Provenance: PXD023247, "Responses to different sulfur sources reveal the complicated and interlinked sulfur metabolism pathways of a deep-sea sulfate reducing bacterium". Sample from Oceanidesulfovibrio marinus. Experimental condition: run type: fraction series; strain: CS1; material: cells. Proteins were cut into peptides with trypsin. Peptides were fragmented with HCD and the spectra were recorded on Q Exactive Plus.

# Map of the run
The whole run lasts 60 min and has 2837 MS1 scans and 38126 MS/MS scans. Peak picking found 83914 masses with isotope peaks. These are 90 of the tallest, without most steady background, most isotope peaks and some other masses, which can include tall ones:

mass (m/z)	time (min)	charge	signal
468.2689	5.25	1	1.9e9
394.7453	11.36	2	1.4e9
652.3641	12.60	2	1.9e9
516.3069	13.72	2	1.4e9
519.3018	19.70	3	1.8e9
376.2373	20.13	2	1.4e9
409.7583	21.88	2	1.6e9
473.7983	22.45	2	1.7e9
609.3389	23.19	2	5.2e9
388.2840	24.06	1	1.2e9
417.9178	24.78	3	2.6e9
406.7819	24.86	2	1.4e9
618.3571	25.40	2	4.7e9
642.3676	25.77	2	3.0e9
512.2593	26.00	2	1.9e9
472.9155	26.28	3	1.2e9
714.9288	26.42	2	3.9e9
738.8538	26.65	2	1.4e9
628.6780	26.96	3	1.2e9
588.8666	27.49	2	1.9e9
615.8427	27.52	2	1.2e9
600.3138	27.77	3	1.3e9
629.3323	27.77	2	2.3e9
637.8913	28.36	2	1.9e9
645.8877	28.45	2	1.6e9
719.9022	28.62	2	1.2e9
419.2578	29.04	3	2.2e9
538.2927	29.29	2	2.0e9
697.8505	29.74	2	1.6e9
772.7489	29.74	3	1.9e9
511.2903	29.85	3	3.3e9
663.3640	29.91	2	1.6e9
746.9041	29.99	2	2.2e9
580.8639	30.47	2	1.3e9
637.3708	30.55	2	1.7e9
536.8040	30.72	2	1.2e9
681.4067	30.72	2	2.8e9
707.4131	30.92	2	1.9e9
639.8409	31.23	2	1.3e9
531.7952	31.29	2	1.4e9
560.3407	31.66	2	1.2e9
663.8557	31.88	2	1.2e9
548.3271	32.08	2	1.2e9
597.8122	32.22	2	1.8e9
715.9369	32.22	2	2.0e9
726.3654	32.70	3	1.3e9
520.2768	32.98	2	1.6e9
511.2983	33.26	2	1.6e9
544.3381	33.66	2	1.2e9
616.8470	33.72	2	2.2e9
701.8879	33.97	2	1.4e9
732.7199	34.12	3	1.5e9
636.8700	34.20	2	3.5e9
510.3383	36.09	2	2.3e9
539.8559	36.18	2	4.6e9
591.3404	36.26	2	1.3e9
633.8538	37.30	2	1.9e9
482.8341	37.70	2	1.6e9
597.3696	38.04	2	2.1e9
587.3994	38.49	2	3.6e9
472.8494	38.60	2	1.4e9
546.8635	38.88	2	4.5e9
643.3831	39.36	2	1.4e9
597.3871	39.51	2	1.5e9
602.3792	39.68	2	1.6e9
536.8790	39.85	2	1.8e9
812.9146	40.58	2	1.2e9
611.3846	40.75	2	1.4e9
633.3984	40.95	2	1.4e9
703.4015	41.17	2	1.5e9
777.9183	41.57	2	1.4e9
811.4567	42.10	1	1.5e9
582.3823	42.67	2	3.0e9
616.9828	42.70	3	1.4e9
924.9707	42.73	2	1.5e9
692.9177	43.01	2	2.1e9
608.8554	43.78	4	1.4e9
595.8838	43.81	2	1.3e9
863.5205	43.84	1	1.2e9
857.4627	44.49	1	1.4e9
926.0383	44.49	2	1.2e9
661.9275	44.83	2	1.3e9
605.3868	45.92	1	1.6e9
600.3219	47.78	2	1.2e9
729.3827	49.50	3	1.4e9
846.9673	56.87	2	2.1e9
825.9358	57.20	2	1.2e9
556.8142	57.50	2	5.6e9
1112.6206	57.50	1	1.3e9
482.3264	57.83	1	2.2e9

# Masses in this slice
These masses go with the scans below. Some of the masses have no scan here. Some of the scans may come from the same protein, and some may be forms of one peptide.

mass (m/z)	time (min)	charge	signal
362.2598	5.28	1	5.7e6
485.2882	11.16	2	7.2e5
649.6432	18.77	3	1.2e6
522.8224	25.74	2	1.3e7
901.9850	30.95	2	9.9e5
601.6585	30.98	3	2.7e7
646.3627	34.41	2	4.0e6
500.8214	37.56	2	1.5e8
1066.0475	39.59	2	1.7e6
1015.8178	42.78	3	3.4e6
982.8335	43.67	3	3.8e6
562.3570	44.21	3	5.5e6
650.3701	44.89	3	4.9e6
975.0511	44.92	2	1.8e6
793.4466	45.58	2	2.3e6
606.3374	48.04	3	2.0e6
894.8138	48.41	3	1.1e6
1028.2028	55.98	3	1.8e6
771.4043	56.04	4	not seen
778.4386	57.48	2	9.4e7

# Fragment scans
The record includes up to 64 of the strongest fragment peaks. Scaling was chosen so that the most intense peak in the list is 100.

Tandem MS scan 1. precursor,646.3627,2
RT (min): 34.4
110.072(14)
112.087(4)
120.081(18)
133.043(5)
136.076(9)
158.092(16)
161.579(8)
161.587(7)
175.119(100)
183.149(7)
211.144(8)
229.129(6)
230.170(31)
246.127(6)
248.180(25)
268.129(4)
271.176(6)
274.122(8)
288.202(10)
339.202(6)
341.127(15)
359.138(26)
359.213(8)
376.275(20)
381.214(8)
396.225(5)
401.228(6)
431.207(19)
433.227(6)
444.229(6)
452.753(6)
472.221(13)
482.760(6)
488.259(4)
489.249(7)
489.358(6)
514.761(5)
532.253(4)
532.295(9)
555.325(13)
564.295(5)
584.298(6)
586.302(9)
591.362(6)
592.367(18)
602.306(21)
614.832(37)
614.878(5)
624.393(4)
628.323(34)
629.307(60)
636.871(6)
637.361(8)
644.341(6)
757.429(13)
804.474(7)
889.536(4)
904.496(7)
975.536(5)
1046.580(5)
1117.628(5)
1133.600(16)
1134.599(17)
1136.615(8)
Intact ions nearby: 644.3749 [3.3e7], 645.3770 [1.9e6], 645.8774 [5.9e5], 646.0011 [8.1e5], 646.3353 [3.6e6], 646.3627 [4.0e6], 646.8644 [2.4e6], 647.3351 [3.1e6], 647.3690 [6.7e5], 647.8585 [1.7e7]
Shortlist: {"(+229.16)-EEGVLFAAAR": 0.99}
From: Glycosyltransferase (E8L03_19410, A0ABX6NL65)
Assignments:
mz,ion
112.087,R-NH3 immonium
120.081,F immonium
158.092,y1-NH3
175.119,y1
229.129,y2-NH3
230.170,whole tag
359.213,b1
488.259,b2
637.361,parent-H2O++
644.341,b4
757.429,b5
804.474,y8
904.496,b6
975.536,b7
1046.580,b8

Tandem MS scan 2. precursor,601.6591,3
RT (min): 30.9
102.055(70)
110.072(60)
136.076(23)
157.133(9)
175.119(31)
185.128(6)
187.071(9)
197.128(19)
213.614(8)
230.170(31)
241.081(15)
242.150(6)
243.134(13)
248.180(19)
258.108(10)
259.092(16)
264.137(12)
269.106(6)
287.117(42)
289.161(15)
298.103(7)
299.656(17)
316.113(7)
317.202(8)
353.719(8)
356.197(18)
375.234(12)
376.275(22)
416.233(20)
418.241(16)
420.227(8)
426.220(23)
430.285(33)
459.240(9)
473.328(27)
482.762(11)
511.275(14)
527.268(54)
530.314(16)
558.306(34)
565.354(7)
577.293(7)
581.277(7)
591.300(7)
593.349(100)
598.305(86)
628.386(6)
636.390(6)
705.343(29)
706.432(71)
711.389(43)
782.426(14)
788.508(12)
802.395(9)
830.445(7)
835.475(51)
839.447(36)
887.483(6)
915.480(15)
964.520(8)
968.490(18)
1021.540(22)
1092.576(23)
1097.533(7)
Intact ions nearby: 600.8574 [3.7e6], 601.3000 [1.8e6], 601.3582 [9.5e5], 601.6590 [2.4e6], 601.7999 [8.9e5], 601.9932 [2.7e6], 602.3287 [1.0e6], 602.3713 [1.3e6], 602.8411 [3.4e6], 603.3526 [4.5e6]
Shortlist: {"(+229.16)-SLYLEEGALATHNR": 0.99}
From: 3-methyl-2-oxobutanoate dehydrogenase subunit VorB (vorB, A0A6P1ZL90)
Assignments:
mz,ion
102.055,E immonium
110.072,H immonium
136.076,Y immonium
157.133,AL-CO internal
175.119,y1
185.128,AL internal
187.071,EG internal
213.614,y3++
230.170,whole tag
241.081,EE-H2O internal
242.150,GAL internal
243.134,LE internal
258.108,EGA internal
259.092,EE internal
264.137,y4++
289.161,y2
298.103,EEG-H2O internal
299.656,y5++
316.113,EEG internal
317.202,b1
356.197,y6++
420.227,y8++
426.220,y3
430.285,b2
527.268,y4
565.354,a3
581.277,y5-NH3
593.349,b3
598.305,y5
706.432,b4
711.389,y6
782.426,y7
835.475,b5
839.447,y8
964.520,b6
968.490,y9
1021.540,b7
1092.576,b8
1097.533,y10

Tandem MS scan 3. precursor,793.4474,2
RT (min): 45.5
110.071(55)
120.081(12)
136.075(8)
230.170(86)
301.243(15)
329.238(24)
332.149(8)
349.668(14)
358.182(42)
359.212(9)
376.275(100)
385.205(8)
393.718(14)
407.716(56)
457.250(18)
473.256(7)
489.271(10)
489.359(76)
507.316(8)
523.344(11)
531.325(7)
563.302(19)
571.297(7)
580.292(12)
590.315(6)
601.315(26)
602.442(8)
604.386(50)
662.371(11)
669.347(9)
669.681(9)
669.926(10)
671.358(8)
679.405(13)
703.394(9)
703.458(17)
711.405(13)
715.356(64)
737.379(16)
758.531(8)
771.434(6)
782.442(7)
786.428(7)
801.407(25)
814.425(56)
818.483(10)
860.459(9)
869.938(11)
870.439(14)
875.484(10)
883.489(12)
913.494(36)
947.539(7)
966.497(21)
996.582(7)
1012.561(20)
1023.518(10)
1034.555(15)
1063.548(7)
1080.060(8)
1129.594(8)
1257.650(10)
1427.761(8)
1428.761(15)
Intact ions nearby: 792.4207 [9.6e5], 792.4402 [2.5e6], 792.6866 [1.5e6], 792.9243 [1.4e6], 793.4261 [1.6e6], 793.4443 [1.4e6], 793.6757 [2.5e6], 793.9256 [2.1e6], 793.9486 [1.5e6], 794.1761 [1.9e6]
Shortlist: {"(+229.16)-VC(+57.02)TLTAGMFK(+229.16)": 0.99}
From: DedA family protein (DQK91_06915, A0A6P1ZIN1)
Assignments:
mz,ion
120.081,F immonium
230.170,whole tag
301.243,a1
329.238,b1
376.275,y1
489.271,b2
523.344,y2
590.315,b3
703.394,b4
711.405,y4
782.442,y5
875.484,b6
883.489,y6
996.582,y7
1063.548,b8
1257.650,y9

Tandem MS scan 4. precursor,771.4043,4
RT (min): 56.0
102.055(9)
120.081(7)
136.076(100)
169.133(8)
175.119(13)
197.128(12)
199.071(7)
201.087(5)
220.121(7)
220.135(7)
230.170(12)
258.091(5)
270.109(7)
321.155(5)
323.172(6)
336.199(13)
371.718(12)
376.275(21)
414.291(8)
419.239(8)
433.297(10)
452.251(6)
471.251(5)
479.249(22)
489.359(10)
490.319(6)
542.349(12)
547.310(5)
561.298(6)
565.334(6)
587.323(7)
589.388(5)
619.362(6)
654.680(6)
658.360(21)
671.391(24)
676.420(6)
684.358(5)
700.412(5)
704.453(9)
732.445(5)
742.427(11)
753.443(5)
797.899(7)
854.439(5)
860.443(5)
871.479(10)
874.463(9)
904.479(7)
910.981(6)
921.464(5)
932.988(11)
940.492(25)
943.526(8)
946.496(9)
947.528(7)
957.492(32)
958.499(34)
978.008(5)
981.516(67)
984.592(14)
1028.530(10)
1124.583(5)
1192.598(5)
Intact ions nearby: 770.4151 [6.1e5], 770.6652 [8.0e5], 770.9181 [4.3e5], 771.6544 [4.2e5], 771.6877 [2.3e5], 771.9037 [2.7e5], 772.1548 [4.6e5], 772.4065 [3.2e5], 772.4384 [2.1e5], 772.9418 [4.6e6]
Shortlist: {"(+229.16)-GEELPPQLVNVGTGQDMTIAELADTVR": 0.60}
From: GDP-L-fucose synthase (fcl, A0ABX6NF16), if the peptide is right
Assignments:
mz,ion
102.055,E immonium
175.119,y1
230.170,whole tag
561.298,y5
658.360,b4
874.463,y8

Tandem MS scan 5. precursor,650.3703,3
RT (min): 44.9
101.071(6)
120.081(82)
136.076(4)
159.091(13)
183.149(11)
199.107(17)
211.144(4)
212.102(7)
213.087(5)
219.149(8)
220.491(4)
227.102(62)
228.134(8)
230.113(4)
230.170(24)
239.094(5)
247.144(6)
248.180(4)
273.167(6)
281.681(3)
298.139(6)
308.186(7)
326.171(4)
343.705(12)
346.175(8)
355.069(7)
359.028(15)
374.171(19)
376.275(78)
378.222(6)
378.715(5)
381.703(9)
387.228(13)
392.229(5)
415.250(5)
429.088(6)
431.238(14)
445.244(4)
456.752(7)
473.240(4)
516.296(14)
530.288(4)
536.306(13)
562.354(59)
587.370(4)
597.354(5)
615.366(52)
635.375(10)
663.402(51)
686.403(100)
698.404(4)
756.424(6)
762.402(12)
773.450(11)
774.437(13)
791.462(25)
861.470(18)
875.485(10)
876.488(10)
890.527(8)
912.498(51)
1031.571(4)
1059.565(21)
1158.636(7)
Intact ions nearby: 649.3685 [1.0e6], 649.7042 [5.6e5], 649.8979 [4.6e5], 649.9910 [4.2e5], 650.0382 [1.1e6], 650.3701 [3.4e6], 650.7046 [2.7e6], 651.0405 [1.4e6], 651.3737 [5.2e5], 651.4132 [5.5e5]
Shortlist: {"(+229.16)-NATVAPEFVQTWK(+229.16)": 0.99}
From: histidine kinase (E8L03_07065, A0ABX6NDM7)
Assignments:
mz,ion
101.071,Q immonium
120.081,F immonium
159.091,W immonium
199.107,PE-CO internal
212.102,QT-H2O internal
219.149,FV-CO internal
227.102,PE internal
228.134,VQ internal
230.113,QT internal
230.170,whole tag
247.144,FV internal
273.167,y2-NH3++
281.681,y2++
298.139,APE internal
374.171,PEF internal
376.275,y1
387.228,y4-H2O++
415.250,b2
473.240,PEFV internal
516.296,b3
562.354,y2
587.370,a4
597.354,b4-H2O
615.366,b4
663.402,y3
686.403,b5
773.450,y4-H2O
774.437,y4-NH3
791.462,y4
890.527,y5
912.498,b7
1031.571,a8
1059.565,b8
1158.636,b9
Another precursor seems to contribute: (+229.16)-TVNAM(+15.99)LPLPEVC(+57.02)K(+229.16) (3+, m/z 649.37): y2 536.306, y3 635.375, b5 762.402, y5 861.470, b6 875.485

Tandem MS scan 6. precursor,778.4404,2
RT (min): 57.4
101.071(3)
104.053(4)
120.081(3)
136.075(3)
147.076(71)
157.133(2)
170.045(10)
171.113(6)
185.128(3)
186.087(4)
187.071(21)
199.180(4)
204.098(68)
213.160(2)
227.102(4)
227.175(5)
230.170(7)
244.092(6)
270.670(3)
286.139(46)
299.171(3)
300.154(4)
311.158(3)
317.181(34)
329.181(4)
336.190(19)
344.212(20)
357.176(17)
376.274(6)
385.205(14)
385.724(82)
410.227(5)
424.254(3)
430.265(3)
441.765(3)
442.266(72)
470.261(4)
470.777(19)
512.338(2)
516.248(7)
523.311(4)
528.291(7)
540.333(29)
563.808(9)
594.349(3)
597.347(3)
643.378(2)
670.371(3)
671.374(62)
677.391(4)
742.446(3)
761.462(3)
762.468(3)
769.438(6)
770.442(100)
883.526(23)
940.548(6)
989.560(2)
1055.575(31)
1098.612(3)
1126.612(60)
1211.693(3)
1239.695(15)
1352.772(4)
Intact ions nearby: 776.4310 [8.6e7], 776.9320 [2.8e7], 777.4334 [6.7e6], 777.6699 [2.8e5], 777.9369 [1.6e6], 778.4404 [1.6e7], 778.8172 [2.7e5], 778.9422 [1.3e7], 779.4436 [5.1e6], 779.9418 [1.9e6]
Shortlist: {"(+229.16)-NPVMVLGDAILGQ": 0.99}
From: 3-methyl-2-oxobutanoate dehydrogenase subunit VorB (vorB, A0A6P1ZL90)
Assignments:
mz,ion
101.071,Q immonium
104.053,M immonium
147.076,y1
157.133,AI-CO internal
171.113,LG internal
185.128,AI internal
186.087,y2-H2O
187.071,y2-NH3
199.180,IL-CO internal
204.098,y2
213.160,VL internal
227.175,IL internal
230.170,whole tag
244.092,GDA internal
286.139,LGD internal
299.171,y3-H2O
300.154,y3-NH3
317.181,y3
344.212,b1
357.176,LGDA internal
385.205,VLGD internal
430.265,y4
512.338,a3
523.311,b3-NH3
540.333,b3
643.378,a4
671.374,b4
742.446,a5
769.438,parent-H2O++
770.442,b5
883.526,b6
940.548,b7
1055.575,b8
1098.612,a9
1126.612,b9
1211.693,a10
1239.695,b10
1352.772,b11

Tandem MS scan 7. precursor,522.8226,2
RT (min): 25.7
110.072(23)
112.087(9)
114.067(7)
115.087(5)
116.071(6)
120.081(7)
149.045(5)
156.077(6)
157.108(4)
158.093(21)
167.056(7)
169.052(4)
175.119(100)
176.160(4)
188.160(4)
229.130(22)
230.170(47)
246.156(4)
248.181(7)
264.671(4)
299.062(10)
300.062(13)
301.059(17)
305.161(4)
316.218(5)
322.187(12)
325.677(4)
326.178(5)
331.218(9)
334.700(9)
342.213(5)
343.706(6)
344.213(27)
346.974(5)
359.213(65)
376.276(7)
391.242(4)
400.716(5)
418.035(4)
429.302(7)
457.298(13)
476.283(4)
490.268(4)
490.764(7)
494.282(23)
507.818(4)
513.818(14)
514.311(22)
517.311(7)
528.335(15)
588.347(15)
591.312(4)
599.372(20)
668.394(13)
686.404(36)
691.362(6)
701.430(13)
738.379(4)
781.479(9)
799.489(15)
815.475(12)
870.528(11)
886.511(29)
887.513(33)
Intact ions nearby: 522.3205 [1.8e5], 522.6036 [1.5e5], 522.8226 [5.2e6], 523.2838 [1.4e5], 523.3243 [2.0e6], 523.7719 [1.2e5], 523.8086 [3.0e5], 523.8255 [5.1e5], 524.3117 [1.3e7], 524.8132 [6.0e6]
Shortlist: {"(+229.16)-NLAASLAR": 0.99}
From: Putative pre-16S rRNA nuclease (ruvX, A0ABX6NL70)
Assignments:
mz,ion
112.087,R-NH3 immonium
157.108,y1-H2O
158.093,y1-NH3
175.119,y1
229.130,y2-NH3
230.170,whole tag
246.156,y2
316.218,a1
342.213,y3-NH3
344.213,b1
429.302,a2
457.298,b2
513.818,parent-H2O++
514.311,parent-NH3++
517.311,y5
528.335,b3
588.347,y6
599.372,b4
668.394,b5-H2O
686.404,b5
701.430,y7
781.479,b6-H2O
799.489,b6
870.528,b7

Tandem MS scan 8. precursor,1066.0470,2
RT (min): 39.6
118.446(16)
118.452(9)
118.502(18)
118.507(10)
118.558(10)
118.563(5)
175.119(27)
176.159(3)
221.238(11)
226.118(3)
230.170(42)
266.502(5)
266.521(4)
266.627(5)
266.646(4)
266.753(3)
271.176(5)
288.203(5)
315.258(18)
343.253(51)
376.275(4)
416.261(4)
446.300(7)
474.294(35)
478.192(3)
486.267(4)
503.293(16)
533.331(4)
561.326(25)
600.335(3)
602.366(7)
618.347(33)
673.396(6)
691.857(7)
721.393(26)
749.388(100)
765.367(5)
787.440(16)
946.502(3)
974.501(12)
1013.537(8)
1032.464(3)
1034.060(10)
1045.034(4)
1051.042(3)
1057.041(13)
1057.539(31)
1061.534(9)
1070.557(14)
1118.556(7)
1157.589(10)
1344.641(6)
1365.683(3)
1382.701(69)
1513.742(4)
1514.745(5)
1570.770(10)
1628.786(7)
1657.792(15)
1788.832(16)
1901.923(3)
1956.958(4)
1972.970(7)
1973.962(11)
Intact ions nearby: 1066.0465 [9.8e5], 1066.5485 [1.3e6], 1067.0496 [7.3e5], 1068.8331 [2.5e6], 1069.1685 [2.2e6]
Shortlist: {"(+229.16)-LMSGMPQSGPENAVSQLR": 0.99}
From: Uncharacterized protein (DQK91_05070, A0A6P1ZL32)
Assignments:
mz,ion
175.119,y1
226.118,PQ internal
230.170,whole tag
271.176,y2-NH3
288.203,y2
315.258,a1
343.253,b1
416.261,y3
446.300,a2
474.294,b2
486.267,y4-NH3
503.293,y4
533.331,a3
561.326,b3
600.335,b4-H2O
602.366,y5
618.347,b4
673.396,y6
691.857,y13++
721.393,a5
749.388,b5
787.440,y7
946.502,a7
974.501,b7
1013.537,y9
1057.041,parent-H2O++
1057.539,parent-NH3++
1061.534,b8
1070.557,y10
1118.556,b9
1157.589,y11
1344.641,b11
1365.683,y13-NH3
1382.701,y13
1513.742,y14
1514.745,y14 isotope
1570.770,y15
1628.786,b14
1657.792,y16
1788.832,y17
1956.958,b17

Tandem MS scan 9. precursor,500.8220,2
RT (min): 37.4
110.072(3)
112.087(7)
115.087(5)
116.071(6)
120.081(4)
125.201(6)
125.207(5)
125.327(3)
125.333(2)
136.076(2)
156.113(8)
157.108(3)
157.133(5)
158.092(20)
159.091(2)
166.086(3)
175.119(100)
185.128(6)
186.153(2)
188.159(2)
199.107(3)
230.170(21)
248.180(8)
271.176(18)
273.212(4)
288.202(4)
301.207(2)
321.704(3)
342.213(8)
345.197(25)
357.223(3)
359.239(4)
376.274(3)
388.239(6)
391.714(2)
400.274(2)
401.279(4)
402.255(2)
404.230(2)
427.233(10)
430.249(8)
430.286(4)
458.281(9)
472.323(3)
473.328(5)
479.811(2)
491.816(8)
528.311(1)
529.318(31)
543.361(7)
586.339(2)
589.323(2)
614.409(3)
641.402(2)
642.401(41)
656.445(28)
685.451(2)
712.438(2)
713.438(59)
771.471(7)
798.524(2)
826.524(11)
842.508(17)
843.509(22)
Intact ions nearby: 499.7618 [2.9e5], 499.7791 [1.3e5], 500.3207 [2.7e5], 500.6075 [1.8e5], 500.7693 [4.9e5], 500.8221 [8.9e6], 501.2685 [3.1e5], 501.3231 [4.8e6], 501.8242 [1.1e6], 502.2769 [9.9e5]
Shortlist: {"(+229.16)-DLALALR": 0.99}
From: histidine kinase (E8L03_07065, A0ABX6NDM7)
Assignments:
mz,ion
112.087,R-NH3 immonium
157.108,y1-H2O
157.133,LA-CO internal
158.092,y1-NH3
175.119,y1
185.128,LA internal
230.170,whole tag
271.176,y2-NH3
288.202,y2
342.213,y3-NH3
345.197,b1
359.239,y3
430.286,a2
458.281,b2
472.323,y4
491.816,parent-H2O++
529.318,b3
543.361,y5
614.409,a4
642.401,b4
656.445,y6
713.438,b5
798.524,a6
826.524,b6

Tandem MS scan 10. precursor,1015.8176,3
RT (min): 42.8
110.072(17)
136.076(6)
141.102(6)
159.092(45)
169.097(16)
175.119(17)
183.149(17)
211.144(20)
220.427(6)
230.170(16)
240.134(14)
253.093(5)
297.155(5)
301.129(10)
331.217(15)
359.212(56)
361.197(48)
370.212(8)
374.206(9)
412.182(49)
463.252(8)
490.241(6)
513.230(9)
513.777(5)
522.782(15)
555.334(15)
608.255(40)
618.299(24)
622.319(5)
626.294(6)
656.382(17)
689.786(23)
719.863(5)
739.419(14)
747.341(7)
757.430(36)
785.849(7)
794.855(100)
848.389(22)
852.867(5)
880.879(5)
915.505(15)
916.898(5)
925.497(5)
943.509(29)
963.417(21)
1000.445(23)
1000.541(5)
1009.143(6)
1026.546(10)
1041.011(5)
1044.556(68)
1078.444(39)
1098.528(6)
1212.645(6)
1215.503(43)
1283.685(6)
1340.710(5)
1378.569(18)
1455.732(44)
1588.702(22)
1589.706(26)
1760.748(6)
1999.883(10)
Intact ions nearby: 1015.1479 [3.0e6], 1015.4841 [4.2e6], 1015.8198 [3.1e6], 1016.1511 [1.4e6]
Shortlist: {"(+229.16)-EPVTTWTPAAGDPLYHDDTEGAEWR as its M+2 isotope": 0.99}
From: 3-methyl-2-oxobutanoate dehydrogenase subunit VorB (vorB, A0A6P1ZL90)
Assignments:
mz,ion
110.072,H immonium
136.076,Y immonium
141.102,PA-CO internal
159.092,W immonium
169.097,PA internal
175.119,y1
183.149,PL-CO internal
211.144,PL internal
230.170,whole tag
240.134,PAA internal
253.093,HD internal
297.155,PAAG internal
301.129,YH internal
331.217,a1
359.212,b1
361.197,y2
374.206,PLY internal
412.182,PAAGD internal
490.241,y3
555.334,b3
608.255,y10++
618.299,y5
626.294,PLYHD internal
656.382,b4
689.786,y11++
739.419,b5-H2O
747.341,y6
757.430,b5
785.849,y13-H2O++
794.855,y13++
848.389,y7
880.879,y15++
925.497,b6-H2O
943.509,b6
963.417,y8
1000.445,y18++
1009.143,parent-H2O+++
1026.546,b7-H2O
1041.011,b17++
1044.556,b7
1078.444,y9
1098.528,b18++
1212.645,b9
1215.503,y10
1283.685,b10
1340.710,b11
1378.569,y11
1455.732,b12
1588.702,y13
1589.706,y13 isotope
1760.748,y15
1999.883,y18

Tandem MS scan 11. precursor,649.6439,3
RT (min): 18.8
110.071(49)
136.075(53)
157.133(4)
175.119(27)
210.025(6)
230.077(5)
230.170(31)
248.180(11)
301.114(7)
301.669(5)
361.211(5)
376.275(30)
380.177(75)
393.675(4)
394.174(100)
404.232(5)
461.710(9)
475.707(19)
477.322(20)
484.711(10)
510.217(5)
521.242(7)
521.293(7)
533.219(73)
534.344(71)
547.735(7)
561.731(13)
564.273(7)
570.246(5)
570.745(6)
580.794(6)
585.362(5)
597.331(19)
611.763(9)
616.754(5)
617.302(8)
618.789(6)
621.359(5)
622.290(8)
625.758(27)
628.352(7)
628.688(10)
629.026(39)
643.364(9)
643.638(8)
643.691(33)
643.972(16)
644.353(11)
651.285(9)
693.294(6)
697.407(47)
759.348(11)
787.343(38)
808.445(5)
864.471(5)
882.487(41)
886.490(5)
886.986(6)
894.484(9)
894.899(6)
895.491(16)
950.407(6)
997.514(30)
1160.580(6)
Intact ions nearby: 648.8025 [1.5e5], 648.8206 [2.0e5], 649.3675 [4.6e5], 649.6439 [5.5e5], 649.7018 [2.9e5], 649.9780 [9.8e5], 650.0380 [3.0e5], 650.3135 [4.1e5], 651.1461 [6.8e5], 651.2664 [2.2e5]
Shortlist: {"(+229.16)-MC(+57.02)EHYN(+0.98)GQYGTK(+229.16)": 0.99}
From: GDP-L-fucose synthase (fcl, A0ABX6NF16)
Assignments:
mz,ion
110.071,H immonium
136.075,Y immonium
230.170,whole tag
301.114,N(+0.98)GQ internal
361.211,b1
376.275,y1
394.174,b4++
404.232,y5-H2O++
475.707,b5++
477.322,y2
521.242,b2
533.219,b6++
534.344,y3
561.731,b7++
580.794,y8++
616.754,b8-H2O++
622.290,a3
625.758,b8++
643.638,parent-H2O+++
643.972,parent-NH3+++
697.407,y4
759.348,a4
787.343,b4
808.445,y5-NH3
864.471,y6-H2O
882.487,y6
950.407,b5
997.514,y7
1160.580,y8

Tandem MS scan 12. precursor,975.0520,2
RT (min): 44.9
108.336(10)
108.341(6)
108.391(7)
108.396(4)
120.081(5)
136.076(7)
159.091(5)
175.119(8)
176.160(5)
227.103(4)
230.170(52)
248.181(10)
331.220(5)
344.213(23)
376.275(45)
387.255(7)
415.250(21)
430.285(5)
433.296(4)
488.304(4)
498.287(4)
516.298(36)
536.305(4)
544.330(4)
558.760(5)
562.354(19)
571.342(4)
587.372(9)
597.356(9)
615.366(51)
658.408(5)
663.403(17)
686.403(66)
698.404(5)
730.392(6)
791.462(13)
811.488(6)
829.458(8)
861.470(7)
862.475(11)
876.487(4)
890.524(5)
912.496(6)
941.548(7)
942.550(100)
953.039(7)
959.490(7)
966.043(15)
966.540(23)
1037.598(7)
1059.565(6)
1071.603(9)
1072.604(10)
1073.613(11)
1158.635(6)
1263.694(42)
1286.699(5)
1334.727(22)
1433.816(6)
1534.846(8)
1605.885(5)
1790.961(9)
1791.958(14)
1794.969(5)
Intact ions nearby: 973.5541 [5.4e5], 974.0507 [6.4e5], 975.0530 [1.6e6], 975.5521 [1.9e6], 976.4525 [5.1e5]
Same neutral mass as scan 5, in a different charge state and at about the same time. Shared peaks include scan 5's b7, b8, b9, y1, y2, y3, y4 and y5.
Shortlist: {"(+229.16)-NATVAPEFVQTWK(+229.16)": 0.99}
From: histidine kinase (E8L03_07065, A0ABX6NDM7)
Assignments:
mz,ion
120.081,F immonium
159.091,W immonium
227.103,PE internal
230.170,whole tag
344.213,b1
376.275,y1
387.255,a2
415.250,b2
488.304,a3
498.287,b3-H2O
516.298,b3
562.354,y2
587.372,a4
597.356,b4-H2O
615.366,b4
658.408,a5
663.403,y3
686.403,b5
791.462,y4
890.524,y5
912.496,b7
966.043,parent-H2O++
966.540,parent-NH3++
1037.598,y6
1059.565,b8
1158.635,b9
1263.694,y8
1286.699,b10
1334.727,y9
1534.846,y11
1605.885,y12

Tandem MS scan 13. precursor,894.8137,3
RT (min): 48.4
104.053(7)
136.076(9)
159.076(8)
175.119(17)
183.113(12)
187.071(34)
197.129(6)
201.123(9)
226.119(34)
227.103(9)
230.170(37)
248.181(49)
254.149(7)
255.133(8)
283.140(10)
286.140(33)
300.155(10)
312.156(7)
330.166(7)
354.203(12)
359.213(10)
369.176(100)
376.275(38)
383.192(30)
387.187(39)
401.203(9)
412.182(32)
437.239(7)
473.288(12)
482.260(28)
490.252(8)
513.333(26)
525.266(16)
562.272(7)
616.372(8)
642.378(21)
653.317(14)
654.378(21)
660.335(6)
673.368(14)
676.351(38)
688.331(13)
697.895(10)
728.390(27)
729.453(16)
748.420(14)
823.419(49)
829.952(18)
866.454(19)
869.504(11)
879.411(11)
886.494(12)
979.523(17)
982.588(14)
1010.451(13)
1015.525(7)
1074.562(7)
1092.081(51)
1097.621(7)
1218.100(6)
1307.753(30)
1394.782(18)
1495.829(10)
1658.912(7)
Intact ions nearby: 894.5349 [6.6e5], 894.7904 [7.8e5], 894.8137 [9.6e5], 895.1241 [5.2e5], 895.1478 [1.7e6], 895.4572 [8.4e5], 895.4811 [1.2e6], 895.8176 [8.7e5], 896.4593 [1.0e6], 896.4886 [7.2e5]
Shortlist: {"DAVTLPQGELYTSPLDLNIEHK(+229.16)": 0.99}
From: histidine kinase (E8L03_07065, A0ABX6NDM7)
Assignments:
mz,ion
136.076,Y immonium
159.076,a2
183.113,VT-H2O internal
187.071,b2
201.123,VT internal
226.119,PQ internal
230.170,whole tag
283.140,PQG internal
286.140,b3
300.155,GEL internal
369.176,b4-H2O
376.275,y1
387.187,b4
412.182,PQGE internal
482.260,b5-H2O
513.333,y2
525.266,PQGEL internal
642.378,y3
654.378,y9++
688.331,PQGELY internal
697.895,y10++
748.420,y11++
829.952,y12++
869.504,y5
886.494,y13++
979.523,y15++
982.588,y6
1092.081,y17++
1097.621,y7
1307.753,y9
1394.782,y10
1495.829,y11

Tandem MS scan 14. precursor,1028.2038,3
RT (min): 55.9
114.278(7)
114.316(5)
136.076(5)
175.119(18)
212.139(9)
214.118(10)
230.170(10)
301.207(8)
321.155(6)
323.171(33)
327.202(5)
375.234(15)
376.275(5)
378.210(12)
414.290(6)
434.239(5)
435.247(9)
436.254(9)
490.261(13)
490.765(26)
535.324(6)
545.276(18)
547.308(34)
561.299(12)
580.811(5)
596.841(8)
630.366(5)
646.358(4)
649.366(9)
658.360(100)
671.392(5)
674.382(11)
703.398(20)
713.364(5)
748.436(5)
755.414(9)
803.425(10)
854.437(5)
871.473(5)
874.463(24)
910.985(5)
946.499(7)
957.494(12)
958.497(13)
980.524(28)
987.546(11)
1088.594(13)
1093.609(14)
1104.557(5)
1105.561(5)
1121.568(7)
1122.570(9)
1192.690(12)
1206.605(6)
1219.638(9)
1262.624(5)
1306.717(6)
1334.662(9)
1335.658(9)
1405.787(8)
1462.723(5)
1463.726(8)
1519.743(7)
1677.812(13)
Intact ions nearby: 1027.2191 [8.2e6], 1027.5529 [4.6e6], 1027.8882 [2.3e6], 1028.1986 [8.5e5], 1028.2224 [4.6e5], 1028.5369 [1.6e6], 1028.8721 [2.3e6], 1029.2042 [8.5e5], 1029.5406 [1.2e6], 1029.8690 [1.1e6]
Shortlist: {"(+229.16)-GEELPPQLVNVGTGQDMTIAELADTVR": 0.99}
From: GDP-L-fucose synthase (fcl, A0ABX6NF16)
Assignments:
mz,ion
175.119,y1
214.118,VN internal
230.170,whole tag
323.171,PPQ internal
327.202,LVN internal
375.234,y3
436.254,LPPQ internal
490.261,y4
535.324,PPQLV internal
545.276,b3
561.299,y5
630.366,a4
649.366,PPQLVN internal
658.360,b4
674.382,y6
755.414,b5
803.425,y7
874.463,y8
980.524,b7
987.546,y9
1088.594,y10
1093.609,b8
1219.638,y11
1306.717,b10
1334.662,y12
1335.658,y12 isotope
1405.787,b11
1462.723,y13
1463.726,y13 isotope
1519.743,y14
1677.812,y16

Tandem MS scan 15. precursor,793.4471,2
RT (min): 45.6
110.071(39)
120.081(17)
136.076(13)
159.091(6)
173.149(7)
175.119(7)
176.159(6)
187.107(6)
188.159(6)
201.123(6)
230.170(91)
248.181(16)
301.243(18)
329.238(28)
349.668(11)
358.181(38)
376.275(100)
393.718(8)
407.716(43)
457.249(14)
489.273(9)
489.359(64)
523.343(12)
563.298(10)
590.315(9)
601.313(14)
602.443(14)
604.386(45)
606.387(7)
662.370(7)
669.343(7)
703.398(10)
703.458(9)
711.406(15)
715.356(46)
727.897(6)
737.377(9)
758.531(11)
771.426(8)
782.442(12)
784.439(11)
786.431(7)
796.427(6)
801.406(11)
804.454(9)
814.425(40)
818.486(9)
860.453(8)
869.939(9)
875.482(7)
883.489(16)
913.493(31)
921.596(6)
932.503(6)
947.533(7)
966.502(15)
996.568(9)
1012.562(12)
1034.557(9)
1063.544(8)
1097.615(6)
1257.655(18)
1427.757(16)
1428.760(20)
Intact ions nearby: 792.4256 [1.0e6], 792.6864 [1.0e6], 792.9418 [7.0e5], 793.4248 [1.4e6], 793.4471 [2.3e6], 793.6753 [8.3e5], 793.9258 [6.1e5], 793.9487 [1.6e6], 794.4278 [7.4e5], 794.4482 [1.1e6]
Same precursor as scan 3 and at about the same time. The peaks in common include scan 3's b8, y1, y2, y4, y5, y6, y7 and y9.
Shortlist: {"(+229.16)-VC(+57.02)TLTAGMFK(+229.16)": 0.99}
From: DedA family protein (DQK91_06915, A0A6P1ZIN1)
Assignments:
mz,ion
120.081,F immonium
230.170,whole tag
301.243,a1
329.238,b1
376.275,y1
489.273,b2
523.343,y2
590.315,b3
703.398,b4
711.406,y4
782.442,y5
784.439,parent-H2O++
786.431,b5-H2O
804.454,b5
875.482,b6
883.489,y6
932.503,b7
996.568,y7
1063.544,b8
1097.615,y8
1257.655,y9

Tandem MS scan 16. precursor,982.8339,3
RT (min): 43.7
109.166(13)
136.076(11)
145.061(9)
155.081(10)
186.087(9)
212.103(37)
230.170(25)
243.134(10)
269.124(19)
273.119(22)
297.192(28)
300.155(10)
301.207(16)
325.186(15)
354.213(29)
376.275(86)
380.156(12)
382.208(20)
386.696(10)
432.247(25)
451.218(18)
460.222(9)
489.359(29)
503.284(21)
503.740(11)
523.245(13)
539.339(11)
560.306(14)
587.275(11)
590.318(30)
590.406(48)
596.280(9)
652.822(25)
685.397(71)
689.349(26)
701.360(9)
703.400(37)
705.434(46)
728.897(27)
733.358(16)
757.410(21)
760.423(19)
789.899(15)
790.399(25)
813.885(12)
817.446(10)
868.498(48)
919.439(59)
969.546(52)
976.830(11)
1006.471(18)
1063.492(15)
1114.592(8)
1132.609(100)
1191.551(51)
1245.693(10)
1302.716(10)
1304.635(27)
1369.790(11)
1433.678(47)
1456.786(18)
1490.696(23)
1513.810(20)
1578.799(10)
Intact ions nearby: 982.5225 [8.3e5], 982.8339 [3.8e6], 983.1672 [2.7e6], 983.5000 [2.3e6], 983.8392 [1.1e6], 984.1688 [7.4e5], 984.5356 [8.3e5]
Shortlist: {"(+229.16)-AMQETESGQLEGPGGIYTYDTLK(+229.16)": 0.99}
From: histidine kinase (E8L03_07065, A0ABX6NDM7)
Assignments:
mz,ion
136.076,Y immonium
145.061,SG internal
155.081,GP internal
186.087,GQ internal
212.103,GPG internal
230.170,whole tag
243.134,LE internal
269.124,GPGG internal
273.119,SGQ internal
300.155,LEG internal
301.207,b1
325.186,PGGI internal
376.275,y1
432.247,b2
489.359,y2
560.306,b3
590.406,y3
689.349,b4
705.434,y4
728.897,y11++
757.410,y12++
790.399,b5
868.498,y5
919.439,b6
969.546,y6
976.830,parent-H2O+++
1006.471,b7
1063.492,b8
1114.592,y7-H2O
1132.609,y7
1191.551,b9
1245.693,y8
1302.716,y9
1304.635,b10
1433.678,b11
1456.786,y11
1490.696,b12
1513.810,y12

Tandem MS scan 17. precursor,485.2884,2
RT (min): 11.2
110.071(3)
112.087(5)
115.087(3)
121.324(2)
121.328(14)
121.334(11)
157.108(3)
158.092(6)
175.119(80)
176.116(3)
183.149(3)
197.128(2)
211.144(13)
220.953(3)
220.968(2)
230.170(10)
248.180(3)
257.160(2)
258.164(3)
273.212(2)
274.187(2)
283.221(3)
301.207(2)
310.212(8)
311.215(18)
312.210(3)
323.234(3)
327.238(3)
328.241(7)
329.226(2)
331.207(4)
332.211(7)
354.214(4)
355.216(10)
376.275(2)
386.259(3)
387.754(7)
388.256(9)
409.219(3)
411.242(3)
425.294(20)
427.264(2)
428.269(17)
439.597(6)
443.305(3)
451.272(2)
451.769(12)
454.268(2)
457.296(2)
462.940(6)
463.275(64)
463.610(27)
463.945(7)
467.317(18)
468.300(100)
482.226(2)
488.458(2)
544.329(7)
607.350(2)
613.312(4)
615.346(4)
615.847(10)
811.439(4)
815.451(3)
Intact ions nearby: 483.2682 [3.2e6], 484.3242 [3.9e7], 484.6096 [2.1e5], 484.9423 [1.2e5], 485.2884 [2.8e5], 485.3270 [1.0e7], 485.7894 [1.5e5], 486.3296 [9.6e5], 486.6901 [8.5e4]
Shortlist: {"(+229.16)-GVASPPGR": 0.90}
From: Glycosyltransferase (E8L03_19410, A0ABX6NL65)
Assignments:
mz,ion
112.087,R-NH3 immonium
157.108,y1-H2O
158.092,y1-NH3
175.119,y1
230.170,whole tag
386.259,b2
409.219,y4-NH3
457.296,b3
544.329,b4

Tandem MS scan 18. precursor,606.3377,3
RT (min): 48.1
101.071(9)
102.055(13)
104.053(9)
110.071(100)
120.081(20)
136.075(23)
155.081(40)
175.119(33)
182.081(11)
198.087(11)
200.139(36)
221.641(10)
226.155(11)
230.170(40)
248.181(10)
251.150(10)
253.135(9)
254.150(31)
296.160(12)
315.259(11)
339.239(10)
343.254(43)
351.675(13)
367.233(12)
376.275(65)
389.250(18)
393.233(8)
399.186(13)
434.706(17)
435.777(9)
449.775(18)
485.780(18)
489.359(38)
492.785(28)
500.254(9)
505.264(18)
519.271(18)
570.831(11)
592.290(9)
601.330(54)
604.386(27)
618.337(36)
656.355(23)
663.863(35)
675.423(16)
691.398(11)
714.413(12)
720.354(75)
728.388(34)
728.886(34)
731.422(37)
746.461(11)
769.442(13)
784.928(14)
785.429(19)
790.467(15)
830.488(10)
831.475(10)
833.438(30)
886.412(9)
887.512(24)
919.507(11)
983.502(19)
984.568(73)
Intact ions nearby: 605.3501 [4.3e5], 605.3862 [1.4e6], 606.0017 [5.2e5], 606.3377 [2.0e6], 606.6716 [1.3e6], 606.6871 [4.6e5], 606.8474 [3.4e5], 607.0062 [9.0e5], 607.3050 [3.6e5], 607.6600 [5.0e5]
Shortlist: {"(+229.16)-M(+15.99)AGSQLPGVIVNMVR": 0.99}
From: 3-methyl-2-oxobutanoate dehydrogenase subunit VorB (vorB, A0A6P1ZL90)
Assignments:
mz,ion
101.071,Q immonium
104.053,M immonium
175.119,y1
230.170,whole tag
254.150,PGV internal
367.233,LPGV internal
492.785,y9++
505.264,b3
519.271,y4
592.290,b4
618.337,y5
656.355,b5-CH4SO
720.354,b5
731.422,y6
769.442,b6-CH4SO
830.488,y7
833.438,b6
887.512,y8
984.568,y9

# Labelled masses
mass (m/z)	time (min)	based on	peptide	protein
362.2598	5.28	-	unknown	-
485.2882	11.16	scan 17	(+229.16)-GVASPPGR	Glycosyltransferase (A0ABX6NL65)
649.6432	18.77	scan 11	(+229.16)-MC(+57.02)EHYN(+0.98)GQYGTK(+229.16)	fcl
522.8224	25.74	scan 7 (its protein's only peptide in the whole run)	(+229.16)-NLAASLAR	ruvX (rests on one peptide)
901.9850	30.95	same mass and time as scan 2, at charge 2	(+229.16)-SLYLEEGALATHNR	vorB
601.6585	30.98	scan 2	(+229.16)-SLYLEEGALATHNR	vorB
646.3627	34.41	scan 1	(+229.16)-EEGVLFAAAR	Glycosyltransferase (A0ABX6NL65)
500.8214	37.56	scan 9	(+229.16)-DLALALR	histidine kinase (A0ABX6NDM7)
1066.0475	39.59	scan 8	(+229.16)-LMSGMPQSGPENAVSQLR	Uncharacterized protein (A0A6P1ZL32)
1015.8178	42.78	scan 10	(+229.16)-EPVTTWTPAAGDPLYHDDTEGAEWR as its M+2 isotope	vorB
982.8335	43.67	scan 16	(+229.16)-AMQETESGQLEGPGGIYTYDTLK(+229.16)	histidine kinase (A0ABX6NDM7)
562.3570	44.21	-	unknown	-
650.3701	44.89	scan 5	(+229.16)-NATVAPEFVQTWK(+229.16)	histidine kinase (A0ABX6NDM7)
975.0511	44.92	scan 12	(+229.16)-NATVAPEFVQTWK(+229.16)	histidine kinase (A0ABX6NDM7)
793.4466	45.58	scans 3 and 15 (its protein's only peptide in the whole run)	(+229.16)-VC(+57.02)TLTAGMFK(+229.16)	DedA family protein (A0A6P1ZIN1) (rests on one peptide)
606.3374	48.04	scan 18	(+229.16)-M(+15.99)AGSQLPGVIVNMVR	vorB
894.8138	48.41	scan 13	DAVTLPQGELYTSPLDLNIEHK(+229.16)	histidine kinase (A0ABX6NDM7)
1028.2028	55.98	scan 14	(+229.16)-GEELPPQLVNVGTGQDMTIAELADTVR	fcl
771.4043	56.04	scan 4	(+229.16)-GEELPPQLVNVGTGQDMTIAELADTVR (uncertain)	fcl, if the peptide is right
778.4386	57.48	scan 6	(+229.16)-NPVMVLGDAILGQ	vorB

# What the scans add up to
- Scans 1 and 17: 2 peptides of Glycosyltransferase (E8L03_19410, A0ABX6NL65). These scans cover residues 75-82 and 226-235 of its 262 residues.
- Scans 2, 6, 10 and 18: 4 peptides of 3-methyl-2-oxobutanoate dehydrogenase subunit VorB (vorB, A0A6P1ZL90). These scans cover residues 98-112, 168-180, 183-207 and 221-234 of its 362 residues.
- Scans 5, 9, 12, 13 and 16: 4 peptides of histidine kinase (E8L03_07065, A0ABX6NDM7). These scans cover residues 148-169, 261-283, 296-308 and 1201-1207 of its 1232 residues.
- Scans 11 and 14: 2 peptides of GDP-L-fucose synthase (fcl, A0ABX6NF16). These scans cover residues 147-158 and 266-292 of its 350 residues. Scan 4 may belong here too.